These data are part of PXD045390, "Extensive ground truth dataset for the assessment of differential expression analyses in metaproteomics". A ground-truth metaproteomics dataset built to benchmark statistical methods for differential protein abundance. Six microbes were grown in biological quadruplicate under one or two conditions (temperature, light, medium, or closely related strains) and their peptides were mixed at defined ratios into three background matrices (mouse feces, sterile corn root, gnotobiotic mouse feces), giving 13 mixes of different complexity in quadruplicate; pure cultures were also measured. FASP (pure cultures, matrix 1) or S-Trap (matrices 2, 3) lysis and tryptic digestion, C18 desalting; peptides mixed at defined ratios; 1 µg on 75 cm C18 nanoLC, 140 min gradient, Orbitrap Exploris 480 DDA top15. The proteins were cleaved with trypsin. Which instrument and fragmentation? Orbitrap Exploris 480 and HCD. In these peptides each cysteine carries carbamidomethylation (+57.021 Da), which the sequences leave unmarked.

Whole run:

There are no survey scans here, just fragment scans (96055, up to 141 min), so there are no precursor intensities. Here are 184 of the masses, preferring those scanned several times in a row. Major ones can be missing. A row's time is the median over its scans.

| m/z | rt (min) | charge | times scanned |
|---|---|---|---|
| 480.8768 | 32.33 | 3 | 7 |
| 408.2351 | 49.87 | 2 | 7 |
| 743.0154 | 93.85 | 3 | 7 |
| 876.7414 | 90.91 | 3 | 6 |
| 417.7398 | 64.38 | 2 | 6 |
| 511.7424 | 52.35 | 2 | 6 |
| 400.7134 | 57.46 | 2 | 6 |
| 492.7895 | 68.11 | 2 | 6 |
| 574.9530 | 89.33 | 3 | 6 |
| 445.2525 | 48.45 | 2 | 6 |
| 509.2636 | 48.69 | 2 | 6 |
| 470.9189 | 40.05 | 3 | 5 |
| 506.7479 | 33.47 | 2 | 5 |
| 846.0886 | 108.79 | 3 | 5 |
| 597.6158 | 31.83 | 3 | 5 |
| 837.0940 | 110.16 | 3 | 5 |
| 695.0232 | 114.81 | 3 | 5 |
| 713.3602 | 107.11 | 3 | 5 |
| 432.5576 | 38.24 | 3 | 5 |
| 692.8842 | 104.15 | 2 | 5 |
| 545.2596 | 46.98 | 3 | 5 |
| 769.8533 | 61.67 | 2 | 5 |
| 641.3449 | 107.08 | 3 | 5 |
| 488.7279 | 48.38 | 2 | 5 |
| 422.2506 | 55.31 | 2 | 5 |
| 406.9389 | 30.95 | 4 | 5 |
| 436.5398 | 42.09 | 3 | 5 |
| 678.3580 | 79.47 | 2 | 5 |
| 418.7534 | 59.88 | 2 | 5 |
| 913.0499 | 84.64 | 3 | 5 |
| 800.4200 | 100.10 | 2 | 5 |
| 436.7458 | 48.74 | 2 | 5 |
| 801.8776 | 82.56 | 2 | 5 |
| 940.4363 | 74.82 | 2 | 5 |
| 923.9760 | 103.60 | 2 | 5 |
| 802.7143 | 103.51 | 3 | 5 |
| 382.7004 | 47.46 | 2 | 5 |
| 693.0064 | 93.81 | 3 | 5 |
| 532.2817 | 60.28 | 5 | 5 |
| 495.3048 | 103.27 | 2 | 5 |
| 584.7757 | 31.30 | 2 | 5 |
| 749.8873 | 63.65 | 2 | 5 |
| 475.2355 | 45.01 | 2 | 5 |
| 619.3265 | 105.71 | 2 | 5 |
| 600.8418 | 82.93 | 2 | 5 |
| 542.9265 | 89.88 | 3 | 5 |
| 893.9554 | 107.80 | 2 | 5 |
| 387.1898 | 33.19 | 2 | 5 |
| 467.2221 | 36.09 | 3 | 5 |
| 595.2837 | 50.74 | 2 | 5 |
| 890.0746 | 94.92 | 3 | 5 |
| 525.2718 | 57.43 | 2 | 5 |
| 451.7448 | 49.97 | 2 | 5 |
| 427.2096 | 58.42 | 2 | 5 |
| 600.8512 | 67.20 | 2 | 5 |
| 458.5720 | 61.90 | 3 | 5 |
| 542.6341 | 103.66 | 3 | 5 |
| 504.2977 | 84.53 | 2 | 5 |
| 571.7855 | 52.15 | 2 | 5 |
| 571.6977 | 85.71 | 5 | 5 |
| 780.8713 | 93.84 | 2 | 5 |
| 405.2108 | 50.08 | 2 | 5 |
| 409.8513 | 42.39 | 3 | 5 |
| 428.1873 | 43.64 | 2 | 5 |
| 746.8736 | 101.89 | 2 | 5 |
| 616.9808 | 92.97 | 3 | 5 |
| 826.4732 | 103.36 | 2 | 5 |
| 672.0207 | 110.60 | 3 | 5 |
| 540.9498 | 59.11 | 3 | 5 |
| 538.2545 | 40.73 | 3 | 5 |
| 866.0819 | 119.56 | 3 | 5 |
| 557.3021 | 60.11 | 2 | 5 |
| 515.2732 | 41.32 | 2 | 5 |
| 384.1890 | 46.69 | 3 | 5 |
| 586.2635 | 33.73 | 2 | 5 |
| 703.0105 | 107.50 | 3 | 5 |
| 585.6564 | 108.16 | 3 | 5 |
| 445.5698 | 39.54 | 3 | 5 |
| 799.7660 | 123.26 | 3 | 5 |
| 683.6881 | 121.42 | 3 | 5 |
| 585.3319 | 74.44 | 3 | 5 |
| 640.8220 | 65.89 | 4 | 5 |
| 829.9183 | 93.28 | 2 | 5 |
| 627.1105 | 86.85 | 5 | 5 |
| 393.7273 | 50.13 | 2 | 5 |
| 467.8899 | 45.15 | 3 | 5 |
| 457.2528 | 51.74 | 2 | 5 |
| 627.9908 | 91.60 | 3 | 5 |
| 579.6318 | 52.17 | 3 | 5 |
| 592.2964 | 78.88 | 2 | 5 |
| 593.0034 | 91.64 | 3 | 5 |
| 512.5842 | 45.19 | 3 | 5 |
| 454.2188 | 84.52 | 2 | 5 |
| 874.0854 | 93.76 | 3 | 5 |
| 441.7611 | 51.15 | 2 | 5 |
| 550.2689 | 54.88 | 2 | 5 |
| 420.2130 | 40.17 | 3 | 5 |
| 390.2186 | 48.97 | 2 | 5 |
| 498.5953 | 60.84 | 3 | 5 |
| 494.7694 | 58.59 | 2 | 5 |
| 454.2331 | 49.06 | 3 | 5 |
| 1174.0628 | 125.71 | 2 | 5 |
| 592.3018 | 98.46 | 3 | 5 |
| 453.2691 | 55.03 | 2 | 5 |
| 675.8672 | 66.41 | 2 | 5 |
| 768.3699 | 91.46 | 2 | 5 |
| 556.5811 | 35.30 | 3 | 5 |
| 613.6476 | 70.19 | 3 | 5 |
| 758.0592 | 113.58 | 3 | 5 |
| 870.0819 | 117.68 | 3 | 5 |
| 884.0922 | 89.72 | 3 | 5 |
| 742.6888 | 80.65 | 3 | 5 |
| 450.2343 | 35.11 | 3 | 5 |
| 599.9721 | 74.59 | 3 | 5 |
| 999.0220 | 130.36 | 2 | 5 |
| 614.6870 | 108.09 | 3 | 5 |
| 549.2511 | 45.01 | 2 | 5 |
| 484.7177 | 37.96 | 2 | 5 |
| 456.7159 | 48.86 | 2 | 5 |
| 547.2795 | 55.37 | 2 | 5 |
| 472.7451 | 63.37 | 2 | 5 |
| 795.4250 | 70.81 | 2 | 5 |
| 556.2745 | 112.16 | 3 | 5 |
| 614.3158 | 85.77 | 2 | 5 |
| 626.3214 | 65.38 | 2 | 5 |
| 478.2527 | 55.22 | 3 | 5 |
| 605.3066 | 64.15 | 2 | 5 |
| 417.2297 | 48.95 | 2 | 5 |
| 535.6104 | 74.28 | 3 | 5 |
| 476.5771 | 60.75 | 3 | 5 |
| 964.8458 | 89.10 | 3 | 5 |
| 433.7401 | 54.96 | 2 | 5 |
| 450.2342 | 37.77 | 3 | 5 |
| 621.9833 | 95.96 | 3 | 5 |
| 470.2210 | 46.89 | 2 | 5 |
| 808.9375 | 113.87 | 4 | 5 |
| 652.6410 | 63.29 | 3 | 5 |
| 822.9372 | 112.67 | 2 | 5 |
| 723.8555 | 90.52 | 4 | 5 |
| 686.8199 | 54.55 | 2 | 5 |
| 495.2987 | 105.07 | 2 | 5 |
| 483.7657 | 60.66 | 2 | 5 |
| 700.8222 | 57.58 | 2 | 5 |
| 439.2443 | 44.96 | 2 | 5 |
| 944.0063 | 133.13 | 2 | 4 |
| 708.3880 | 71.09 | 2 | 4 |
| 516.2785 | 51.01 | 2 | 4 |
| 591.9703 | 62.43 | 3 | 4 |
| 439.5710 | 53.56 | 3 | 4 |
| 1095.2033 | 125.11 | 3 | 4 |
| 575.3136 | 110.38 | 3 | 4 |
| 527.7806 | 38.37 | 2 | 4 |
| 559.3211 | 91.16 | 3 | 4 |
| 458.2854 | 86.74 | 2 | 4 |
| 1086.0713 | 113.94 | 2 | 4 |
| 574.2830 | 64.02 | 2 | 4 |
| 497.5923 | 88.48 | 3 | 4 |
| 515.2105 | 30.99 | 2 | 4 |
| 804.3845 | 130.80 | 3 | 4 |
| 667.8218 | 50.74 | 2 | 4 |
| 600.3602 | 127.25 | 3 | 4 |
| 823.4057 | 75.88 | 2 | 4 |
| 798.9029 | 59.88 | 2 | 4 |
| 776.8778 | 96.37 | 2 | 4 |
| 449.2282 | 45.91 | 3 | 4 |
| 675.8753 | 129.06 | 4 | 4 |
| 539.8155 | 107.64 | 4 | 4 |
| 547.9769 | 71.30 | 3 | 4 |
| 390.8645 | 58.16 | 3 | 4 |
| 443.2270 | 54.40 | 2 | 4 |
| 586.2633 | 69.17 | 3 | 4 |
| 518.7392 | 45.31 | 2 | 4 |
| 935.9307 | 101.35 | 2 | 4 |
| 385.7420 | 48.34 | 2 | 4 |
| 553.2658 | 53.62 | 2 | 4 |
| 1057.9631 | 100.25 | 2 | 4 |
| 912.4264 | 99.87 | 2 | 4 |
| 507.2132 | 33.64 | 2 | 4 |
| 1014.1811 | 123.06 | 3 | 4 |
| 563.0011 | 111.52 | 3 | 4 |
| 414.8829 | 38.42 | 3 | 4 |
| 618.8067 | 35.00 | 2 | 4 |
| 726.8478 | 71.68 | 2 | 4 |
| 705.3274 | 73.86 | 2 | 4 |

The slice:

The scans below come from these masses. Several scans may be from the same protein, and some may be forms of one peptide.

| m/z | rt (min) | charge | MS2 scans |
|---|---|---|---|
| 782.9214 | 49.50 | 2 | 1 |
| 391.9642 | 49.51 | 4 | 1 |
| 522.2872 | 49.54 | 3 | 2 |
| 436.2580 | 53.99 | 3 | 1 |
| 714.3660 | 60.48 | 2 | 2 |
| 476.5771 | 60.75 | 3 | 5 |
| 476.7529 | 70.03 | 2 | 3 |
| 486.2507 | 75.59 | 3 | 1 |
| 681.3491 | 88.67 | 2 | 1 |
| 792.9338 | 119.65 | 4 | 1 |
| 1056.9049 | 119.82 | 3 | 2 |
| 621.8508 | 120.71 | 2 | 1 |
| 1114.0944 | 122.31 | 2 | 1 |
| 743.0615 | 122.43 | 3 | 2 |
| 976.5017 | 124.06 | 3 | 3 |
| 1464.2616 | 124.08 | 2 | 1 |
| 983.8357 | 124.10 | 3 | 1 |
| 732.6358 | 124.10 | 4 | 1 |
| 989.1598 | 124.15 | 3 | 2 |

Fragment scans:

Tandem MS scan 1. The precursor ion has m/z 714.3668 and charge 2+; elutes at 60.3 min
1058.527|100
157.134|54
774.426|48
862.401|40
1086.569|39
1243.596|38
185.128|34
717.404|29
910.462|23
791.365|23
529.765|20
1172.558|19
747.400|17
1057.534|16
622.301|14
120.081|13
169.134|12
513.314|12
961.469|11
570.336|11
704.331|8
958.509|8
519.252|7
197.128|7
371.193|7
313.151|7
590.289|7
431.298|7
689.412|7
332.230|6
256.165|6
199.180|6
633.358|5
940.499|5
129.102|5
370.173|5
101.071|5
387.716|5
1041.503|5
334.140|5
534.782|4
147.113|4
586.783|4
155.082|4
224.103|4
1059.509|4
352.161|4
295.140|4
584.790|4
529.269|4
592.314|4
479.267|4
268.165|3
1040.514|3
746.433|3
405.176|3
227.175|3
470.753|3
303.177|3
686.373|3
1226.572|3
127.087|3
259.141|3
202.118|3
Fragment annotation: y1 at 147.113, y3 at 332.230, y4 at 431.298, y6 at 633.358, y7 at 747.400, y8 at 910.462, y9 at 1057.534, y9²⁺ at 529.269, y10 at 1172.558, y10²⁺ at 586.783, y11 at 1243.596, y11²⁺ at 622.301, b2 at 185.128, b3 at 256.165, b4 at 371.193, y1-H2O at 129.102, y9-NH3 at 1040.514, y11-NH3 at 1226.572, a2 at 157.134, int ADF at 334.140, imm. F at 120.081
Potential peptides:
1. AIADFYNSDVGKK [90%]
Source protein: Conserved hypothetical exported protein (RL2697, Q1MFT7, Rhizobium johnstonii)
Likely interfering peptide: RVSAVGFGPSQPVASNASEAGR (3+), giving y3 at 303.177, b5 at 513.314, y5 at 519.252, b6 at 570.336, y6 at 590.289, y7 at 704.331, b7 at 717.404, b8 at 774.426, y8 at 791.365, y9 at 862.401, b10 at 958.509, y10 at 961.469, y11 at 1058.527, b11 at 1086.569

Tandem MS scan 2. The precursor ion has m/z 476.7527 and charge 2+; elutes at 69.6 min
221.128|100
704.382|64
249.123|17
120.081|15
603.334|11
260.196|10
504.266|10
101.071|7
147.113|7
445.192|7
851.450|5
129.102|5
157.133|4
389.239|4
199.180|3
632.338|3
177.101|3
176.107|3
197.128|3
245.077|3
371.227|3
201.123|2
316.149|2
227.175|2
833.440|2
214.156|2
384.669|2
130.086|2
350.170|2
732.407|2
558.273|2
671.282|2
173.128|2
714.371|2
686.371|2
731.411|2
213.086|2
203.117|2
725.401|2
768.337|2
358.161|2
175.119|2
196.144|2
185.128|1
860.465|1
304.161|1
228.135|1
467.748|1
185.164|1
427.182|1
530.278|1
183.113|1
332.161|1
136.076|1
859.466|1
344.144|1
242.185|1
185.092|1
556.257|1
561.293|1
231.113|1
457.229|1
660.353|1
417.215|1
Fragment annotation: y1 at 147.113, y2 at 260.196, y3 at 389.239, y4 at 504.266, y5 at 603.334, y6 at 704.382, y7 at 851.450, b2 at 249.123, b3 at 350.170, y1-H2O at 129.102, y1-NH3 at 130.086, y2-H2O at 242.185, y3-H2O at 371.227, y6-H2O at 686.371, y7-H2O at 833.440, b2-H2O at 231.113, b3-H2O at 332.161, a2 at 221.128, precursor-H2O²⁺ at 467.748, int TV-CO at 173.128, int TV-H2O at 183.113, int TV at 201.123, int DE at 245.077, int TVD at 316.149, int VDE at 344.144, int DEL at 358.161, int TVDE at 445.192, int VDEL at 457.229, imm. F at 120.081
Potential peptides:
1. TFTVDELK [99%]
Source protein: Conserved hypothetical exported protein (RL2697, Q1MFT7, Rhizobium johnstonii)

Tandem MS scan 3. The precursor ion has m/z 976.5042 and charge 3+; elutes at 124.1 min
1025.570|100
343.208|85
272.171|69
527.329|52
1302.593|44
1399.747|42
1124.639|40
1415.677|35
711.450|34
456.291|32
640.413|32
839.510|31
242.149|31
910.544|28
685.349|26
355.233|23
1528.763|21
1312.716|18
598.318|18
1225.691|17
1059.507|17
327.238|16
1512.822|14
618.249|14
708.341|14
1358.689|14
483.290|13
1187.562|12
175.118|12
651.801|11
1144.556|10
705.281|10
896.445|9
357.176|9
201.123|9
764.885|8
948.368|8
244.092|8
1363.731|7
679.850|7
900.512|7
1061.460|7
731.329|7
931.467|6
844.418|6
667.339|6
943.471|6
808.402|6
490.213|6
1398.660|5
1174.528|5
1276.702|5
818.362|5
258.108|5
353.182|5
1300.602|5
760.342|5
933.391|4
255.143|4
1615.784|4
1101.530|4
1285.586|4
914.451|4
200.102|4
Fragment annotation: y1 at 175.118, y2 at 272.171, y3 at 343.208, y4 at 456.291, y5 at 527.329, y6 at 640.413, y7 at 711.450, y8 at 839.510, y9 at 910.544, y10 at 1025.570, y11 at 1124.639, y12 at 1225.691, y13 at 1312.716, y14 at 1399.747, y15 at 1512.822, b3 at 242.149, b4 at 355.233, b5 at 483.290, b6 at 598.318, b7 at 685.349, b9 at 896.445, b10 at 1059.507, b11 at 1187.562, b12 at 1302.593, b13 at 1415.677, b14 at 1528.763, b15 at 1615.784, y2-NH3 at 255.143, b7-H2O at 667.339, b13-NH3 at 1398.660, a4 at 327.238, int AQ at 200.102, int IS at 201.123, int QD at 244.092, int IQD at 357.176, int PNYQD at 618.249, int PNYQDI at 731.329
Potential peptides:
1. AGLIQDSPNYQDIISSTVDAQALALAPR [99%]
Source protein: Conserved hypothetical exported protein (RL2697, Q1MFT7, Rhizobium johnstonii)

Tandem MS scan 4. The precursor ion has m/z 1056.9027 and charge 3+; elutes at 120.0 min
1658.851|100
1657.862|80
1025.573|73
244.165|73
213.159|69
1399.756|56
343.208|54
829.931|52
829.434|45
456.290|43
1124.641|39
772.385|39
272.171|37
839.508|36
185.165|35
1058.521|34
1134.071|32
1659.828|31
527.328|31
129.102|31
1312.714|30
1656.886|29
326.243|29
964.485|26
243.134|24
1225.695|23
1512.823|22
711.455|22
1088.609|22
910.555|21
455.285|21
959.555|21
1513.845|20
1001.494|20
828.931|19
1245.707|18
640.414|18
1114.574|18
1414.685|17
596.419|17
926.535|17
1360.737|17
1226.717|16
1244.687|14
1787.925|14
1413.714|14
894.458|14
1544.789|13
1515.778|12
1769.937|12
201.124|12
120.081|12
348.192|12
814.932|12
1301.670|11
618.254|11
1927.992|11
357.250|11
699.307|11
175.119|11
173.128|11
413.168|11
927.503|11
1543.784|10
Compared with scan 3, the neutral mass is about 241.20 Da heavier. Recurring here: that scan's y7, y9, y10, y11, y12, y13, y14 and y15. Moved by the same mass: scan 3's b4 to 596.419 (b6 here), b6 to 839.508 (b8 here), b7 to 926.535 (b9 here), b12 to 1543.784 (b14 here), b13 to 1656.886 (b15 here).
Fragment annotation: y1 at 175.119, y2 at 272.171, y3 at 343.208, y4 at 456.290, y5 at 527.328, y6 at 640.414, y7 at 711.455, y9 at 910.555, y10 at 1025.573, y11 at 1124.641, y12 at 1225.695, y13 at 1312.714, y14 at 1399.756, y15 at 1512.823, b6 at 596.419, b8 at 839.508, b9 at 926.535, b14 at 1543.784, b14²⁺ at 772.385, b15 at 1656.886, b15²⁺ at 828.931, b16 at 1769.937, a14 at 1515.778, int PNYQD at 618.254, b14 iso1 at 1544.789
Potential peptides:
1. LKAGLIQDSPNYQDIISSTVDAQALALAPR [99%]
Source protein: Conserved hypothetical exported protein (RL2697, Q1MFT7, Rhizobium johnstonii)

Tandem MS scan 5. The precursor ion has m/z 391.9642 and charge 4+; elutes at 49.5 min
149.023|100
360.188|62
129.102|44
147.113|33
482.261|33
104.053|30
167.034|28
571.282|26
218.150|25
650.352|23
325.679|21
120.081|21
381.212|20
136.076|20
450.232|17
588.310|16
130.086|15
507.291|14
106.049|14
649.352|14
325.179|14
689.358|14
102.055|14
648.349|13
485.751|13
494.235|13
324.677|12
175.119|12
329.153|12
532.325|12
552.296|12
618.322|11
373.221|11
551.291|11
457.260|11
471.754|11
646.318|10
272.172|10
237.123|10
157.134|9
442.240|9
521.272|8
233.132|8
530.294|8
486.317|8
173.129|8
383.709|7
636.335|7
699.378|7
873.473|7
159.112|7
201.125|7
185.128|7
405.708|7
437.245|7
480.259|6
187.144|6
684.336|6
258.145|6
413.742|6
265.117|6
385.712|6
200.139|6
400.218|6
Fragment annotation: y1 at 147.113, y2 at 218.150, y3 at 381.212, y4 at 482.261, b3 at 329.153, b4 at 442.240, b5 at 571.282, b6 at 699.378, b8²⁺ at 450.232, b9²⁺ at 485.751, y1-H2O at 129.102, y1-NH3 at 130.086, y2-H2O at 200.139, y2-NH3 at 201.125, y6-NH3 at 649.352, y6-NH3²⁺ at 325.179, b7-H2O²⁺ at 405.708, int KEAA at 400.218, imm. E at 102.055, imm. Y at 136.076
Potential peptides:
1. RGDLEKEAALTYAK [99%]
Source protein: Conserved hypothetical exported protein (RL2697, Q1MFT7, Rhizobium johnstonii)

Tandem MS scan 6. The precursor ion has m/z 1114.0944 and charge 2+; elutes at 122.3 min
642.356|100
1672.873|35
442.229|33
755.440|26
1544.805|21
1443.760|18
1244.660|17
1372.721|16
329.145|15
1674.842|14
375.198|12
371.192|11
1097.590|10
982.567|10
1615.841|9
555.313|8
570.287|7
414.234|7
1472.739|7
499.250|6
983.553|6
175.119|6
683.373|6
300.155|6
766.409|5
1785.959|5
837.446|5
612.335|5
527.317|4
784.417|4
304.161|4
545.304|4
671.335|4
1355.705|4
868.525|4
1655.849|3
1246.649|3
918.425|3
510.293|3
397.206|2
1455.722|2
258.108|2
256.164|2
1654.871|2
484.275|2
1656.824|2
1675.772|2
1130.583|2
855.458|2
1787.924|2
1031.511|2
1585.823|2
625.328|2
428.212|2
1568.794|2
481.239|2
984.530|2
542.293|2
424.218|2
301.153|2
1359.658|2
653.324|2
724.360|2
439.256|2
Fragment annotation: y1 at 175.119, y2 at 304.161, y3 at 375.198, y5 at 545.304, y6 at 642.356, y7 at 755.440, y8 at 868.525, y9 at 982.567, y10 at 1097.590, y11 at 1244.660, y12 at 1372.721, y13 at 1443.760, y14 at 1544.805, y15 at 1615.841, y16 at 1672.873, y17 at 1785.959, b3 at 256.164, b4 at 371.192, b5 at 442.229, b6 at 555.313, b7 at 612.335, b8 at 683.373, b9 at 784.417, b10 at 855.458, b12 at 1130.583, b14 at 1359.658, b15 at 1472.739, b16 at 1585.823, y6-NH3 at 625.328, y12-NH3 at 1355.705, y16-NH3 at 1655.849, b5-H2O at 424.218, b9-H2O at 766.409, b10-H2O at 837.446, b15-NH3 at 1455.722, b16-NH3 at 1568.794, a5 at 414.234, a6 at 527.317, int AID at 300.155
Potential peptides:
1. AAIDAIGATAQFDNILPGLAER [99%]
Source protein: Conserved hypothetical exported protein (RL2697, Q1MFT7, Rhizobium johnstonii)

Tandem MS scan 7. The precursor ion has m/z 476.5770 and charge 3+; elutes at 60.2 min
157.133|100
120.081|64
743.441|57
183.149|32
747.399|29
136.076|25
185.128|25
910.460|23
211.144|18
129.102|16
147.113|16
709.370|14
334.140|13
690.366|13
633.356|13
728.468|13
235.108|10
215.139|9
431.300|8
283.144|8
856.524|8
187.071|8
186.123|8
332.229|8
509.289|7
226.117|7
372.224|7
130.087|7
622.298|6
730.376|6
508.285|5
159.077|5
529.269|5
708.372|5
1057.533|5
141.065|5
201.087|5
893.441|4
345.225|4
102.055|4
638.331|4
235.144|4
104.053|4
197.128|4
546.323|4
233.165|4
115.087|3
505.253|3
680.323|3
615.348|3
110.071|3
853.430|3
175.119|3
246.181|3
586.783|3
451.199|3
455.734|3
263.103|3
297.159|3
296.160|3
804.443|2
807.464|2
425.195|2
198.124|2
The same neutral mass as scan 1, in a different charge state and at about the same time. Recurring here: scan 1's y4, y6, y7, y8, y9, y9²⁺, y10²⁺ and y11²⁺.
Fragment annotation: y1 at 147.113, y3 at 332.229, y4 at 431.300, y5 at 546.323, y6 at 633.356, y7 at 747.399, y8 at 910.460, y8²⁺ at 455.734, y9 at 1057.533, y9²⁺ at 529.269, y10²⁺ at 586.783, y11²⁺ at 622.298, b2 at 185.128, y1-H2O at 129.102, y1-NH3 at 130.087, y6-H2O at 615.348, y7-NH3 at 730.376, y8-NH3 at 893.441, a2 at 157.133, int AD-CO at 159.077, int GK at 186.123, int AD at 187.071, int DF-CO at 235.108, int DF at 263.103, int ADF at 334.140, imm. F at 120.081, imm. Y at 136.076
Potential peptides:
1. AIADFYNSDVGKK [99%]
Source protein: Conserved hypothetical exported protein (RL2697, Q1MFT7, Rhizobium johnstonii)

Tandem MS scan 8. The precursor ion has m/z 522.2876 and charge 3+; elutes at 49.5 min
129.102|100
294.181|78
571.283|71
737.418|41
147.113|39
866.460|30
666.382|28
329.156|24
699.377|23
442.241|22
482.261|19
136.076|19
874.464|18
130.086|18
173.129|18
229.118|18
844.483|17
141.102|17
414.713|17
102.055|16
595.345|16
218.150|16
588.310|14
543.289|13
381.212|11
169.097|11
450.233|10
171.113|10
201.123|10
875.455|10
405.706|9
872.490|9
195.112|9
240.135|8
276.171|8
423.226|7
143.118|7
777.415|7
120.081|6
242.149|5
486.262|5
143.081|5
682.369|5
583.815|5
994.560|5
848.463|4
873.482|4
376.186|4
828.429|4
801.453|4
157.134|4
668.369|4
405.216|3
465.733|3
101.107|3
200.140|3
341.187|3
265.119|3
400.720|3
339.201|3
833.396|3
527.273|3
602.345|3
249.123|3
Same neutral mass as scan 5, at another charge and at about the same time. The peaks in common include scan 5's b4, b5, b6, b8²⁺, y1, y2, y3 and y4.
Fragment annotation: y1 at 147.113, y2 at 218.150, y3 at 381.212, y4 at 482.261, y5 at 595.345, y6 at 666.382, y7 at 737.418, y8 at 866.460, y9 at 994.560, b3 at 329.156, b4 at 442.241, b5 at 571.283, b6 at 699.377, b7 at 828.429, b7²⁺ at 414.713, b8²⁺ at 450.233, y1-H2O at 129.102, y1-NH3 at 130.086, y2-H2O at 200.140, y2-NH3 at 201.123, b6-H2O²⁺ at 341.187, b7-H2O²⁺ at 405.706, b11-H2O²⁺ at 583.815, a5 at 543.289, int AA at 143.081, int DL at 229.118, int TY at 265.119, imm. K at 101.107, imm. E at 102.055, imm. Y at 136.076
Potential peptides:
1. RGDLEKEAALTYAK [90%]
Source protein: Conserved hypothetical exported protein (RL2697, Q1MFT7, Rhizobium johnstonii)

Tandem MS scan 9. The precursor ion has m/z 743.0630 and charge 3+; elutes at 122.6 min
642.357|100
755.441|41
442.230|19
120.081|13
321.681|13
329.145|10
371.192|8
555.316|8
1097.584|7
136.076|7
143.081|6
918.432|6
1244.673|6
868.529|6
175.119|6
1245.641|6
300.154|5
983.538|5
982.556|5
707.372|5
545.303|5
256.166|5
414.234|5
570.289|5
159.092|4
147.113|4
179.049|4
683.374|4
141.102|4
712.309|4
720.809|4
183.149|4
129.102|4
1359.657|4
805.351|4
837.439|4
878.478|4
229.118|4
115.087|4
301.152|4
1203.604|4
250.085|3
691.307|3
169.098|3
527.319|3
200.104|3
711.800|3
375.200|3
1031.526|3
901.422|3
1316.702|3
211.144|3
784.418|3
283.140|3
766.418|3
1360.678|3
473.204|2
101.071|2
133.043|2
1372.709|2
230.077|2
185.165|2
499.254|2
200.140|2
Same neutral mass as scan 6, at another charge and at about the same time. The peaks in common include that scan's y5, y6, y7, y8, y9, y10, y11 and y12.
Fragment annotation: y1 at 175.119, y3 at 375.200, y5 at 545.303, y6 at 642.357, y6²⁺ at 321.681, y7 at 755.441, y8 at 868.529, y9 at 982.556, y10 at 1097.584, y11 at 1244.673, y12 at 1372.709, b2 at 143.081, b3 at 256.166, b4 at 371.192, b5 at 442.230, b6 at 555.316, b8 at 683.374, b9 at 784.418, b14 at 1359.657, b9-H2O at 766.418, b10-H2O at 837.439, a2 at 115.087, a5 at 414.234, a6 at 527.319, int LP-CO at 183.149, int AQ at 200.104, int LP at 211.144, int ID at 229.118, int DN at 230.077, int TAQ-H2O at 283.140, int AID at 300.154, int TAQ at 301.152, imm. Q at 101.071, imm. F at 120.081
Potential peptides:
1. AAIDAIGATAQFDNILPGLAER [99%]
Source protein: Conserved hypothetical exported protein (RL2697, Q1MFT7, Rhizobium johnstonii)

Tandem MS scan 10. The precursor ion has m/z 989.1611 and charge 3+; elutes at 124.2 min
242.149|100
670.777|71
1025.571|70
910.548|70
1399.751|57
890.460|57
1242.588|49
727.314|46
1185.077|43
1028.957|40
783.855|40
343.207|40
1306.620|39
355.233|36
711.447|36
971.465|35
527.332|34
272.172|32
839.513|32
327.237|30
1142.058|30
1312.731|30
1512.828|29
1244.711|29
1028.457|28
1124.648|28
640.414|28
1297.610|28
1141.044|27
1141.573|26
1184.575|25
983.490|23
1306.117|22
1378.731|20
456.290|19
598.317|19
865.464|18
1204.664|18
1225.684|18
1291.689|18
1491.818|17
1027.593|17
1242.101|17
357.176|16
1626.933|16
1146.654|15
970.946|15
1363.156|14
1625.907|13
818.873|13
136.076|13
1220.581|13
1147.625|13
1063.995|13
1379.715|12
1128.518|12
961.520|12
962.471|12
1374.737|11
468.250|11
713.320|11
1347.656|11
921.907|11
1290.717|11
Compared with scan 3, the neutral mass is about 37.97 Da heavier. The peaks in common include scan 3's y8, y9, y10, y11, y12, y13, y14 and y15.
Fragment annotation: y2 at 272.172, y3 at 343.207, y4 at 456.290, y5 at 527.332, y6 at 640.414, y7 at 711.447, y8 at 839.513, y9 at 910.548, y10 at 1025.571, y11 at 1124.648, y12 at 1225.684, y13 at 1312.731, y14 at 1399.751, y15 at 1512.828, y16 at 1625.907, y21²⁺ at 1141.044, y22²⁺ at 1184.575, y23²⁺ at 1242.101, y24²⁺ at 1306.117, b3 at 242.149, b4 at 355.233, b6 at 598.317, y24-NH3²⁺ at 1297.610, a4 at 327.237, precursor-NH3³⁺ at 983.490, int IQD at 357.176, imm. Y at 136.076, y22²⁺ iso1 at 1185.077, y24²⁺ iso1 at 1306.620
Potential peptides:
1. AGLIQDSPNYQDIISSTVDAQALALAPR with a potassium ion in place of a proton (+37.956 Da) (unlocalised) [90%]
Source protein: Conserved hypothetical exported protein (RL2697, Q1MFT7, Rhizobium johnstonii)

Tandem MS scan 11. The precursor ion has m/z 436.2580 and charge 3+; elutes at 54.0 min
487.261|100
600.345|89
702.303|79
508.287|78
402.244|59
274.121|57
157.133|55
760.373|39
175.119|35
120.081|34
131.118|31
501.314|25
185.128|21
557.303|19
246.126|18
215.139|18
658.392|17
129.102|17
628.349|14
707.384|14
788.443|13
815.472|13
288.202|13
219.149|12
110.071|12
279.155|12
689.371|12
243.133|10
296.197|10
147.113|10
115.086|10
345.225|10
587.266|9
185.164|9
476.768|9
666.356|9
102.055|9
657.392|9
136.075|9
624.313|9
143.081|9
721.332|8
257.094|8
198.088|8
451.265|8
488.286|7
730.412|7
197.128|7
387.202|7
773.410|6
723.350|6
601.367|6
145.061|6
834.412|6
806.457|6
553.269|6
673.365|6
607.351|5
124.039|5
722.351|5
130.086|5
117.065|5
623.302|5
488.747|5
Fragment annotation: y1 at 175.119, y3 at 345.225, y4 at 402.244, y5 at 501.314, y9 at 815.472, y10²⁺ at 476.768, b2 at 185.128, b8 at 707.384, b9 at 806.457, b8-H2O at 689.371, b9-H2O at 788.443, b12-H2O²⁺ at 508.287, a2 at 157.133, imm. H at 110.071
Potential peptides:
1. ALVAHGASVVGAVR [99%]
Source protein: Probable oxidoreductase (RL0484, Q1MM25, Rhizobium johnstonii)

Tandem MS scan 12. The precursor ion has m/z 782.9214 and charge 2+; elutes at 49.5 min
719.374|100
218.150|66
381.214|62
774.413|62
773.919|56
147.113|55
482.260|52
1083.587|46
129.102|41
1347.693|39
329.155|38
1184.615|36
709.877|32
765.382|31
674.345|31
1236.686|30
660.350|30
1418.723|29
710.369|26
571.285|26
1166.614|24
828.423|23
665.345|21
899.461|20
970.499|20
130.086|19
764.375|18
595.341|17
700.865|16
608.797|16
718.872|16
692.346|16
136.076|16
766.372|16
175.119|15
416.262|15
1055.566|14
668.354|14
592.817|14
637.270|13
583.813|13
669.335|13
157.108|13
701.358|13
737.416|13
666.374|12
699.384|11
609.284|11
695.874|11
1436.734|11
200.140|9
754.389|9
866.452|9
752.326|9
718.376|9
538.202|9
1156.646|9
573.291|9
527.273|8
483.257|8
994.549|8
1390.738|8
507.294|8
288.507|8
Same neutral mass as scan 5, in a different charge state and at about the same time. Shared peaks include that scan's b3, b5, b6, y1, y2, y3 and y4.
Fragment annotation: y1 at 147.113, y2 at 218.150, y3 at 381.214, y4 at 482.260, y5 at 595.341, y6 at 666.374, y7 at 737.416, y8 at 866.452, y9 at 994.549, y11 at 1236.686, b3 at 329.155, b5 at 571.285, b6 at 699.384, b7 at 828.423, b8 at 899.461, b9 at 970.499, b10 at 1083.587, b11 at 1184.615, b11²⁺ at 592.817, b12 at 1347.693, b12²⁺ at 674.345, b13 at 1418.723, b13²⁺ at 709.877, y1-H2O at 129.102, y1-NH3 at 130.086, y2-H2O at 200.140, y13-H2O at 1390.738, y13-H2O²⁺ at 695.874, b11-H2O at 1166.614, b11-H2O²⁺ at 583.813, b12-H2O²⁺ at 665.345, b13-H2O²⁺ at 700.865, b13-NH3²⁺ at 701.358, precursor-H2O²⁺ at 773.919, precursor-NH3²⁺ at 774.413, imm. Y at 136.076
Potential peptides:
1. RGDLEKEAALTYAK [99%]
Source protein: Conserved hypothetical exported protein (RL2697, Q1MFT7, Rhizobium johnstonii)

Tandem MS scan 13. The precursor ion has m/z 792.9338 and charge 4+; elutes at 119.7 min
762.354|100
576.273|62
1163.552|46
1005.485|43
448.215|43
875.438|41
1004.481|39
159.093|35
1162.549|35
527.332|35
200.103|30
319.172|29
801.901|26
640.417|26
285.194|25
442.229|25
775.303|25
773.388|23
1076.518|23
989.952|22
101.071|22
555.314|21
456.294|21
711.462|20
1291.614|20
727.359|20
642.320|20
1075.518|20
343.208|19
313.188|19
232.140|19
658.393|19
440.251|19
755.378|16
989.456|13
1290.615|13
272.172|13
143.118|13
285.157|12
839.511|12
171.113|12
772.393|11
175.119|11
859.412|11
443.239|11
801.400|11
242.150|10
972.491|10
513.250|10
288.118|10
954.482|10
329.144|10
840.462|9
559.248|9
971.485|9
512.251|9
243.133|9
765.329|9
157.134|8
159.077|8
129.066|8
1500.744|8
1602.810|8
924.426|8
The same neutral mass as scan 4, in a different charge state and at about the same time. The peaks in common include scan 4's b14²⁺, y1, y2, y3, y4, y5, y6 and y7.
Fragment annotation: y1 at 175.119, y2 at 272.172, y3 at 343.208, y4 at 456.294, y5 at 527.332, y6 at 640.417, y7 at 711.462, b8 at 839.511, b14²⁺ at 772.393, b18²⁺ at 972.491, imm. Q at 101.071
Potential peptides:
1. LKAGLIQDSPNYQDIISSTVDAQALALAPR [90%]
Source protein: Conserved hypothetical exported protein (RL2697, Q1MFT7, Rhizobium johnstonii)
Likely interfering peptide: AGAIELSMPTLQSAELWQESGR (3+), giving b2 at 129.066, b3 at 200.103, y2 at 232.140, b4 at 313.188, y3 at 319.172, b5 at 442.229, y4 at 448.215, b6 at 555.314, y5 at 576.273, y6 at 762.354, b8 at 773.388, y7 at 875.438, b10 at 971.485, y8 at 1004.481, y9 at 1075.518, y10 at 1162.549, y11 at 1290.615

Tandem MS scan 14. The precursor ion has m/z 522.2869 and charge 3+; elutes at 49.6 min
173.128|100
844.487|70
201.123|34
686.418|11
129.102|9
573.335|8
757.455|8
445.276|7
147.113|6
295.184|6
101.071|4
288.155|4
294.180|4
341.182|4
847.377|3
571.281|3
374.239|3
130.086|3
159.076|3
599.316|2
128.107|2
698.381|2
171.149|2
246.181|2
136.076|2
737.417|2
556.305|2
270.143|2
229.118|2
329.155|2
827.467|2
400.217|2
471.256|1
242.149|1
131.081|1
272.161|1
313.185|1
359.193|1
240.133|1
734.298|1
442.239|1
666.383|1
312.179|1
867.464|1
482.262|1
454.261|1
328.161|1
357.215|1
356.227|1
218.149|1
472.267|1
The same precursor as scan 8 and at about the same time. The peaks in common include that scan's b3, b4, b5, y1, y2, y4, y6 and y7.
Fragment annotation: y1 at 147.113, y2 at 218.149, y4 at 482.262, y6 at 666.383, y7 at 737.417, b3 at 329.155, b4 at 442.239, b5 at 571.281, y1-H2O at 129.102, y1-NH3 at 130.086, y2-NH3 at 201.123, imm. Y at 136.076
Potential peptides:
1. RGDLEKEAALTYAK [90%]
Source protein: Conserved hypothetical exported protein (RL2697, Q1MFT7, Rhizobium johnstonii)
Likely interfering peptide: TVSALQAQVK (2+), giving y2 at 246.181, b3 at 288.155, b4 at 359.193, y3 at 374.239, y4 at 445.276, y5 at 573.335, y6 at 686.418, y7 at 757.455, y8 at 844.487

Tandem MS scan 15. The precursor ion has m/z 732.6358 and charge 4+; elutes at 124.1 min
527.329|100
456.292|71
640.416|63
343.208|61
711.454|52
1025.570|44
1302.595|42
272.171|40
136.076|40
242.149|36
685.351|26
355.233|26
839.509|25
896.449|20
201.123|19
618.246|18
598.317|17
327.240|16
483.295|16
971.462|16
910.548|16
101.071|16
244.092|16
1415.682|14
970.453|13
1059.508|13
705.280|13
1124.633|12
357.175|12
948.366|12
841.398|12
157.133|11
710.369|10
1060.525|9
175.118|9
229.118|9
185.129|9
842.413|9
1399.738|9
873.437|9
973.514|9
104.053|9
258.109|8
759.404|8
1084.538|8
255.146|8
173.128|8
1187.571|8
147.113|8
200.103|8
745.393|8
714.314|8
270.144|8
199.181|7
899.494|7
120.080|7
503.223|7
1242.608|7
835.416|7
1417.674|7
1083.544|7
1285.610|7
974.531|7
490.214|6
The same neutral mass as scan 3, at another charge and at about the same time. Recurring here: that scan's y5, y6, y7, y8, y9, y10, y11 and y14.
Fragment annotation: y1 at 175.118, y2 at 272.171, y3 at 343.208, y4 at 456.292, y5 at 527.329, y6 at 640.416, y7 at 711.454, y8 at 839.509, y9 at 910.548, y10 at 1025.570, y11 at 1124.633, y14 at 1399.738, b3 at 242.149, b4 at 355.233, b5 at 483.295, b6 at 598.317, b7 at 685.351, b9 at 896.449, b10 at 1059.508, b11 at 1187.571, b12 at 1302.595, b13 at 1415.682, y2-NH3 at 255.146, a2 at 101.071, a4 at 327.240, int AL-CO at 157.133, int IS-CO at 173.128, int AL at 185.129, int AQ at 200.103, int IS at 201.123, int DI at 229.118, int QD at 244.092, int IQD at 357.175, int PNYQ at 503.223, imm. Y at 136.076
Potential peptides:
1. AGLIQDSPNYQDIISSTVDAQALALAPR [99%]
Source protein: Conserved hypothetical exported protein (RL2697, Q1MFT7, Rhizobium johnstonii)

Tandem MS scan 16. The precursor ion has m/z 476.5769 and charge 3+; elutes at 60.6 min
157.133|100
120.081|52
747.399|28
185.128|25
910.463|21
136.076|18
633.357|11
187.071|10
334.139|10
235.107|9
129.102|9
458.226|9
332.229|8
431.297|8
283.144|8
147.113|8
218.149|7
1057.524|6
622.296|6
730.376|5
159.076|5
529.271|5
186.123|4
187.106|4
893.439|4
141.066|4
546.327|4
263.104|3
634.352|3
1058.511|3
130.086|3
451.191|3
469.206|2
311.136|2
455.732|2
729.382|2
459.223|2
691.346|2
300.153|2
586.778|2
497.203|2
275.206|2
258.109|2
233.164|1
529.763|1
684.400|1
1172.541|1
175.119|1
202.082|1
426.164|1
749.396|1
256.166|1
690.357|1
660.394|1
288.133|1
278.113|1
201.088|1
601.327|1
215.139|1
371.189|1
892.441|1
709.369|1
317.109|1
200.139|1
Same precursor as scan 7 and at about the same time. The peaks in common include that scan's y6, y7, y8, y8²⁺, y9, y9²⁺, y10²⁺ and y11²⁺.
Fragment annotation: y1 at 147.113, y2 at 275.206, y3 at 332.229, y4 at 431.297, y5 at 546.327, y6 at 633.357, y7 at 747.399, y8 at 910.463, y8²⁺ at 455.732, y9 at 1057.524, y9²⁺ at 529.271, y10 at 1172.541, y10²⁺ at 586.778, y11²⁺ at 622.296, b2 at 185.128, b3 at 256.166, b4 at 371.189, y1-H2O at 129.102, y1-NH3 at 130.086, y7-H2O at 729.382, y7-NH3 at 730.376, y8-H2O at 892.441, y8-NH3 at 893.439, a2 at 157.133, int AD-CO at 159.076, int GK at 186.123, int AD at 187.071, int NS at 202.082, int DF-CO at 235.107, int DF at 263.104, int YN at 278.113, int FY-CO at 283.144, int IAD at 300.153, int FY at 311.136, int NSD at 317.109, int ADF at 334.139, int DFY at 426.164, int ADFY at 497.203, imm. F at 120.081, imm. Y at 136.076
Potential peptides:
1. AIADFYNSDVGKK [99%]
Source protein: Conserved hypothetical exported protein (RL2697, Q1MFT7, Rhizobium johnstonii)

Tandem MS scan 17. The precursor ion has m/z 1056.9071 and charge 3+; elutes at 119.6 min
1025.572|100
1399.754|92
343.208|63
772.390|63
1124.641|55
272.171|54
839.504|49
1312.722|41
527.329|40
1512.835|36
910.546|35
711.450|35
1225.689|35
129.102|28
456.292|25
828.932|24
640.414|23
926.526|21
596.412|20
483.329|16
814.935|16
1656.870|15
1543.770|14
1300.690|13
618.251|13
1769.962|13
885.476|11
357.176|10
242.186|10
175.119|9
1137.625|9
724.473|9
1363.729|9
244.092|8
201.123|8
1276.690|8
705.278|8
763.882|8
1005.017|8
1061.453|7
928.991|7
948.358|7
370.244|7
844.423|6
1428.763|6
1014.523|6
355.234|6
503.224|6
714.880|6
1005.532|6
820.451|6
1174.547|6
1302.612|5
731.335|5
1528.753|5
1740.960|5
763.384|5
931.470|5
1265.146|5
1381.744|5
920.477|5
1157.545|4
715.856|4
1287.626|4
The same neutral mass as scan 13, at another charge and at about the same time. The peaks in common include that scan's b14²⁺, y1, y2, y3, y4, y5, y6 and y7.
Fragment annotation: y1 at 175.119, y2 at 272.171, y3 at 343.208, y4 at 456.292, y5 at 527.329, y6 at 640.414, y7 at 711.450, y9 at 910.546, y10 at 1025.572, y11 at 1124.641, y12 at 1225.689, y13 at 1312.722, y14 at 1399.754, y15 at 1512.835, y17 at 1740.960, b2 at 242.186, b4 at 370.244, b5 at 483.329, b6 at 596.412, b7 at 724.473, b8 at 839.504, b9 at 926.526, b11 at 1137.625, b12 at 1300.690, b13²⁺ at 714.880, b14 at 1543.770, b14²⁺ at 772.390, b15 at 1656.870, b15²⁺ at 828.932, b16²⁺ at 885.476, b17²⁺ at 928.991, b24²⁺ at 1265.146, y14-H2O at 1381.744, b14-H2O²⁺ at 763.384, b14-NH3²⁺ at 763.882, b17-NH3²⁺ at 920.477, b19-NH3²⁺ at 1014.523, int IS at 201.123, int QD at 244.092, int LIQ at 355.234, int IQD at 357.176, int PNYQ at 503.224, int PNYQD at 618.251, int PNYQDI at 731.335
Potential peptides:
1. LKAGLIQDSPNYQDIISSTVDAQALALAPR [99%]
Source protein: Conserved hypothetical exported protein (RL2697, Q1MFT7, Rhizobium johnstonii)

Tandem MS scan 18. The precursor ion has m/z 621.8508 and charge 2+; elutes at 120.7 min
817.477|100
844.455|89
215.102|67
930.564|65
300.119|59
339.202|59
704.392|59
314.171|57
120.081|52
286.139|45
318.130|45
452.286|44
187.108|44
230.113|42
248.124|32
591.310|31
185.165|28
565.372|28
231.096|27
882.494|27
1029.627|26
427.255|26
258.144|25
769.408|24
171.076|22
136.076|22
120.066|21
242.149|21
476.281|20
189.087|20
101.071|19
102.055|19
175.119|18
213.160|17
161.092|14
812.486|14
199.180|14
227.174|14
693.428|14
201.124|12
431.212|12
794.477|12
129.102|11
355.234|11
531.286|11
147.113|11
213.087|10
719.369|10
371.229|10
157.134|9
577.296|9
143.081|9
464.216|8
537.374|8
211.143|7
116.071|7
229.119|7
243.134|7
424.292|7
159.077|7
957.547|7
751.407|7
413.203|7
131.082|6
Fragment annotation: y1 at 120.066, y2 at 248.124, y7 at 812.486, b2 at 189.087, b3 at 318.130, b4 at 431.212, b7 at 769.408, b8 at 882.494, y1-H2O at 102.055, y2-H2O at 230.113, y2-NH3 at 231.096, y7-H2O at 794.477, b2-H2O at 171.076, b3-H2O at 300.119, b4-H2O at 413.203, a2 at 161.092, int PLQ at 339.202, int LQI at 355.234, int LPLQ at 452.286, int PLQII at 565.372, int PLQIIQ at 693.428, imm. Q at 101.071
Potential peptides:
1. STELPLQIIQT [99%]
Source protein: AsnC family transcriptional regulator (pRL100057, Q1M874, Rhizobium johnstonii)
Likely interfering peptide: DVVILLDSITR (2+), giving y1 at 175.119, b2 at 215.102, b3 at 314.171, b4 at 427.255, y4 at 476.281, y5 at 591.310, y6 at 704.392, y7 at 817.477, y8 at 930.564, y9 at 1029.627

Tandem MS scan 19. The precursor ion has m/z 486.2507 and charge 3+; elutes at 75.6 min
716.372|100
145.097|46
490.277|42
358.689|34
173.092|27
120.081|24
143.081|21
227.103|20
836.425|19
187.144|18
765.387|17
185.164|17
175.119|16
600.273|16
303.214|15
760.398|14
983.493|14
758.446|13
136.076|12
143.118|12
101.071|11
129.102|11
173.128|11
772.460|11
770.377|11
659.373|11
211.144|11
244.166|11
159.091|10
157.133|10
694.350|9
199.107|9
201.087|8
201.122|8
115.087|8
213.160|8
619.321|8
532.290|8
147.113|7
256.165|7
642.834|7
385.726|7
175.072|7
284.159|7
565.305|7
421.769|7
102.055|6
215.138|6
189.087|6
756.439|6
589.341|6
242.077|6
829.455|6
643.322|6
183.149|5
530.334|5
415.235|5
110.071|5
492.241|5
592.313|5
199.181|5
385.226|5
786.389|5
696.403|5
Fragment annotation: y1 at 175.119, y2 at 303.214, y4 at 565.305, y5 at 694.350, y6 at 765.387, y7 at 836.425, y8 at 983.493, y10²⁺ at 592.313, y11²⁺ at 642.834, b2 at 173.092, a2 at 145.097, imm. E at 102.055, imm. F at 120.081
Potential peptides:
1. TATSLFAAEFDKR [99%]
Source protein: Probable oxidoreductase (RL0484, Q1MM25, Rhizobium johnstonii)

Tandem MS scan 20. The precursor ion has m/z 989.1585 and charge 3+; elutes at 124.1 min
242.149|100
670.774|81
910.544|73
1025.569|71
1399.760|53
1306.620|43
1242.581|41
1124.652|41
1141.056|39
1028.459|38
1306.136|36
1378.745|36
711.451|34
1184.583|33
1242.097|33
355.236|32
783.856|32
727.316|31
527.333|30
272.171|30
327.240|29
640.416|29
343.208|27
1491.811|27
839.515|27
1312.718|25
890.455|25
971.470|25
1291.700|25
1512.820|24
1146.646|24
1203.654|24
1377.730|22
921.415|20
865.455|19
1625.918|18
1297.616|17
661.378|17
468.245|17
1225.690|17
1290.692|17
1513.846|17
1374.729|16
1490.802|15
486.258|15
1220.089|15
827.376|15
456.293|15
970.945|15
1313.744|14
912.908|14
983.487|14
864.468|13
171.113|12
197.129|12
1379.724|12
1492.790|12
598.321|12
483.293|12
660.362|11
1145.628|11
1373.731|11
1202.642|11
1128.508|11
Compared with scan 15, this peptide measures about 37.94 Da heavier. Recurring here: scan 15's y5, y6, y7, y8, y9, y10, y11 and y14.
Fragment annotation: y2 at 272.171, y3 at 343.208, y4 at 456.293, y5 at 527.333, y6 at 640.416, y7 at 711.451, y8 at 839.515, y9 at 910.544, y10 at 1025.569, y11 at 1124.652, y12 at 1225.690, y13 at 1312.718, y14 at 1399.760, y15 at 1512.820, y16 at 1625.918, y21²⁺ at 1141.056, y22²⁺ at 1184.583, y23²⁺ at 1242.097, y24²⁺ at 1306.136, b3 at 242.149, b4 at 355.236, b5 at 483.293, b6 at 598.321, y24-NH3²⁺ at 1297.616, a4 at 327.240, precursor-NH3³⁺ at 983.487, int GL at 171.113
Potential peptides:
1. AGLIQDSPNYQDIISSTVDAQALALAPR + a calcium ion in place of two protons (+37.947 Da) (site open) [90%]
Source protein: Conserved hypothetical exported protein (RL2697, Q1MFT7, Rhizobium johnstonii)

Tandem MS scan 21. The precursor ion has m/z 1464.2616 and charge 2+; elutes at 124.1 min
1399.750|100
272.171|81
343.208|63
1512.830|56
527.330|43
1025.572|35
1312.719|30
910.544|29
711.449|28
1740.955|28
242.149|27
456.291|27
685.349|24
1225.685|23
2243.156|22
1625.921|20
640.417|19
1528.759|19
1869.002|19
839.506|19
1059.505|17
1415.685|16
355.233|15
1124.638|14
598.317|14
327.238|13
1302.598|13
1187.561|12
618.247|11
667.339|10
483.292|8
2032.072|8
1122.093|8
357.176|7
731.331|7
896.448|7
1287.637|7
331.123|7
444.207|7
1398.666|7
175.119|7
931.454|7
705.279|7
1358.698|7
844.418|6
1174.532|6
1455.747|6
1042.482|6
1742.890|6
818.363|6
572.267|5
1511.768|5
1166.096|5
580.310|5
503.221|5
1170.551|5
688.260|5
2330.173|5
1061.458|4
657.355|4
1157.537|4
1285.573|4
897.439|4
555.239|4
The same neutral mass as scan 15, in a different charge state and at about the same time. Shared peaks include scan 15's y5, y6, y7, y8, y9, y10, y11 and y14.
Fragment annotation: y1 at 175.119, y2 at 272.171, y3 at 343.208, y4 at 456.291, y5 at 527.330, y6 at 640.417, y7 at 711.449, y8 at 839.506, y9 at 910.544, y10 at 1025.572, y11 at 1124.638, y12 at 1225.685, y13 at 1312.719, y14 at 1399.750, y15 at 1512.830, y16 at 1625.921, y17 at 1740.955, y18 at 1869.002, y19 at 2032.072, y21 at 2243.156, y21²⁺ at 1122.093, y22 at 2330.173, b3 at 242.149, b4 at 355.233, b5 at 483.292, b6 at 598.317, b7 at 685.349, b9 at 896.448, b10 at 1059.505, b11 at 1187.561, b12 at 1302.598, b13 at 1415.685, b14 at 1528.759, b6-H2O at 580.310, b7-H2O at 667.339, b10-NH3 at 1042.482, b12-NH3 at 1285.573, a4 at 327.238, a7 at 657.355, precursor-NH3²⁺ at 1455.747, int QDS at 331.123, int IQD at 357.176, int IQDS at 444.207, int PNYQ at 503.221, int PNYQD at 618.247, int PNYQDI at 731.331
Potential peptides:
1. AGLIQDSPNYQDIISSTVDAQALALAPR [99%]
Source protein: Conserved hypothetical exported protein (RL2697, Q1MFT7, Rhizobium johnstonii)

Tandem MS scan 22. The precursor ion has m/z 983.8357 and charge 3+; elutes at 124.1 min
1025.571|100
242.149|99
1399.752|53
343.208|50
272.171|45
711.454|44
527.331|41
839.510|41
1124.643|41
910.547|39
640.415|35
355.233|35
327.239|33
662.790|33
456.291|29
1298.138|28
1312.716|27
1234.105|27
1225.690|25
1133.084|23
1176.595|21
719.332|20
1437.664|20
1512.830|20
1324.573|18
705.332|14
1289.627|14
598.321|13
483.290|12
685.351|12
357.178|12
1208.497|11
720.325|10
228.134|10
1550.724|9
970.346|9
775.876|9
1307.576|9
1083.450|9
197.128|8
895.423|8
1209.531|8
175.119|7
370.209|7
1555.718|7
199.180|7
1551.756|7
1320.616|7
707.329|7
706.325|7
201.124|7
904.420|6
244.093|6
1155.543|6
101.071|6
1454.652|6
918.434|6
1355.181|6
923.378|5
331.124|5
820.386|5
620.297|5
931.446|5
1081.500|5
Fragment annotation: -
Potential peptides: no reliable match

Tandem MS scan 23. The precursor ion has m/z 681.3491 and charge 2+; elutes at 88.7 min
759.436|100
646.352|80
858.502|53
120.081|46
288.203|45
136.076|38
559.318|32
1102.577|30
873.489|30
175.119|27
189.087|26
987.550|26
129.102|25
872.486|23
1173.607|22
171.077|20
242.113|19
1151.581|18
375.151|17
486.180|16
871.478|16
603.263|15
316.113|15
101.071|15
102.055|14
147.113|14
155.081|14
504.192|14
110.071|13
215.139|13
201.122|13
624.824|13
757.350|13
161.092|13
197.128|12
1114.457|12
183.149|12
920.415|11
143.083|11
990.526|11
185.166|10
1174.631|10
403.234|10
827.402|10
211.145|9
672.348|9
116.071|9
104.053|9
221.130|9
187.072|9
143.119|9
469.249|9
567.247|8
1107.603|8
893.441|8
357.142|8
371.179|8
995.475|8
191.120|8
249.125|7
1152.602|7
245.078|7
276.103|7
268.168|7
Fragment annotation: y1 at 175.119, y2 at 288.203, y3 at 403.234, y5 at 559.318, y6 at 646.352, y7 at 759.436, y8 at 858.502, y9 at 987.550, y10 at 1102.577, y11 at 1173.607, b2 at 189.087, b4 at 375.151, b5 at 504.192, b6 at 603.263, b2-H2O at 171.077, b3-H2O at 242.113, b4-H2O at 357.142, b5-H2O at 486.180, a2 at 161.092, precursor-H2O²⁺ at 672.348, int AD at 187.072, int LS at 201.122, int DE at 245.078, int ADE at 316.113, imm. E at 102.055
Potential peptides:
1. STADEVLSGVDLR [99%]
Source protein: Probable oxidoreductase (RL0484, Q1MM25, Rhizobium johnstonii)

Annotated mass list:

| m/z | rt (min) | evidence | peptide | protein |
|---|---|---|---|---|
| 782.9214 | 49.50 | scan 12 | RGDLEKEAALTYAK | Conserved hypothetical exported protein (Q1MFT7) |
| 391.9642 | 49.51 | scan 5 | RGDLEKEAALTYAK | Conserved hypothetical exported protein (Q1MFT7) |
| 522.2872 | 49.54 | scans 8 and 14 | RGDLEKEAALTYAK | Conserved hypothetical exported protein (Q1MFT7) |
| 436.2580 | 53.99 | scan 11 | ALVAHGASVVGAVR | Probable oxidoreductase (Q1MM25) |
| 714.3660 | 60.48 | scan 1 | AIADFYNSDVGKK | Conserved hypothetical exported protein (Q1MFT7) |
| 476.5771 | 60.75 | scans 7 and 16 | AIADFYNSDVGKK | Conserved hypothetical exported protein (Q1MFT7) |
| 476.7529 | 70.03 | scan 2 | TFTVDELK | Conserved hypothetical exported protein (Q1MFT7) |
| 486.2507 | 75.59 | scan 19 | TATSLFAAEFDKR | Probable oxidoreductase (Q1MM25) |
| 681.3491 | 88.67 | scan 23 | STADEVLSGVDLR | Probable oxidoreductase (Q1MM25) |
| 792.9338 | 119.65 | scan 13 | LKAGLIQDSPNYQDIISSTVDAQALALAPR | Conserved hypothetical exported protein (Q1MFT7) |
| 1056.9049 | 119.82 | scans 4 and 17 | LKAGLIQDSPNYQDIISSTVDAQALALAPR | Conserved hypothetical exported protein (Q1MFT7) |
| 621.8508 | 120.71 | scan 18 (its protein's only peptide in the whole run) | STELPLQIIQT | AsnC family transcriptional regulator (Q1M874) (rests on one peptide) |
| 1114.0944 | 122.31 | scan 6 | AAIDAIGATAQFDNILPGLAER | Conserved hypothetical exported protein (Q1MFT7) |
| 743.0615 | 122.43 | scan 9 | AAIDAIGATAQFDNILPGLAER | Conserved hypothetical exported protein (Q1MFT7) |
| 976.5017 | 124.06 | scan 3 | AGLIQDSPNYQDIISSTVDAQALALAPR | Conserved hypothetical exported protein (Q1MFT7) |
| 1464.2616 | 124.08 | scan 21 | AGLIQDSPNYQDIISSTVDAQALALAPR | Conserved hypothetical exported protein (Q1MFT7) |
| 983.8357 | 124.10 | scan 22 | no label | - |
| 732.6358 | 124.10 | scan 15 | AGLIQDSPNYQDIISSTVDAQALALAPR | Conserved hypothetical exported protein (Q1MFT7) |
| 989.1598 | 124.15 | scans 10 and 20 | AGLIQDSPNYQDIISSTVDAQALALAPR, carrying a potassium ion in place of a proton (+37.956 Da) at an undetermined site | Conserved hypothetical exported protein (Q1MFT7) |

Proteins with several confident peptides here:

- Scans 1, 2, 3, 4, 5, 6, 7, 8, 9, 10, 12, 13, 14, 15, 16, 17, 20 and 21: 6 peptides of Conserved hypothetical exported protein (RL2697, Q1MFT7, Rhizobium johnstonii). These scans cover residues 41-127 of its 187 residues.
- Scans 11, 19 and 23: 3 peptides of Probable oxidoreductase (RL0484, Q1MM25, Rhizobium johnstonii). These scans cover residues 9-21, 41-54 and 189-201 of its 325 residues.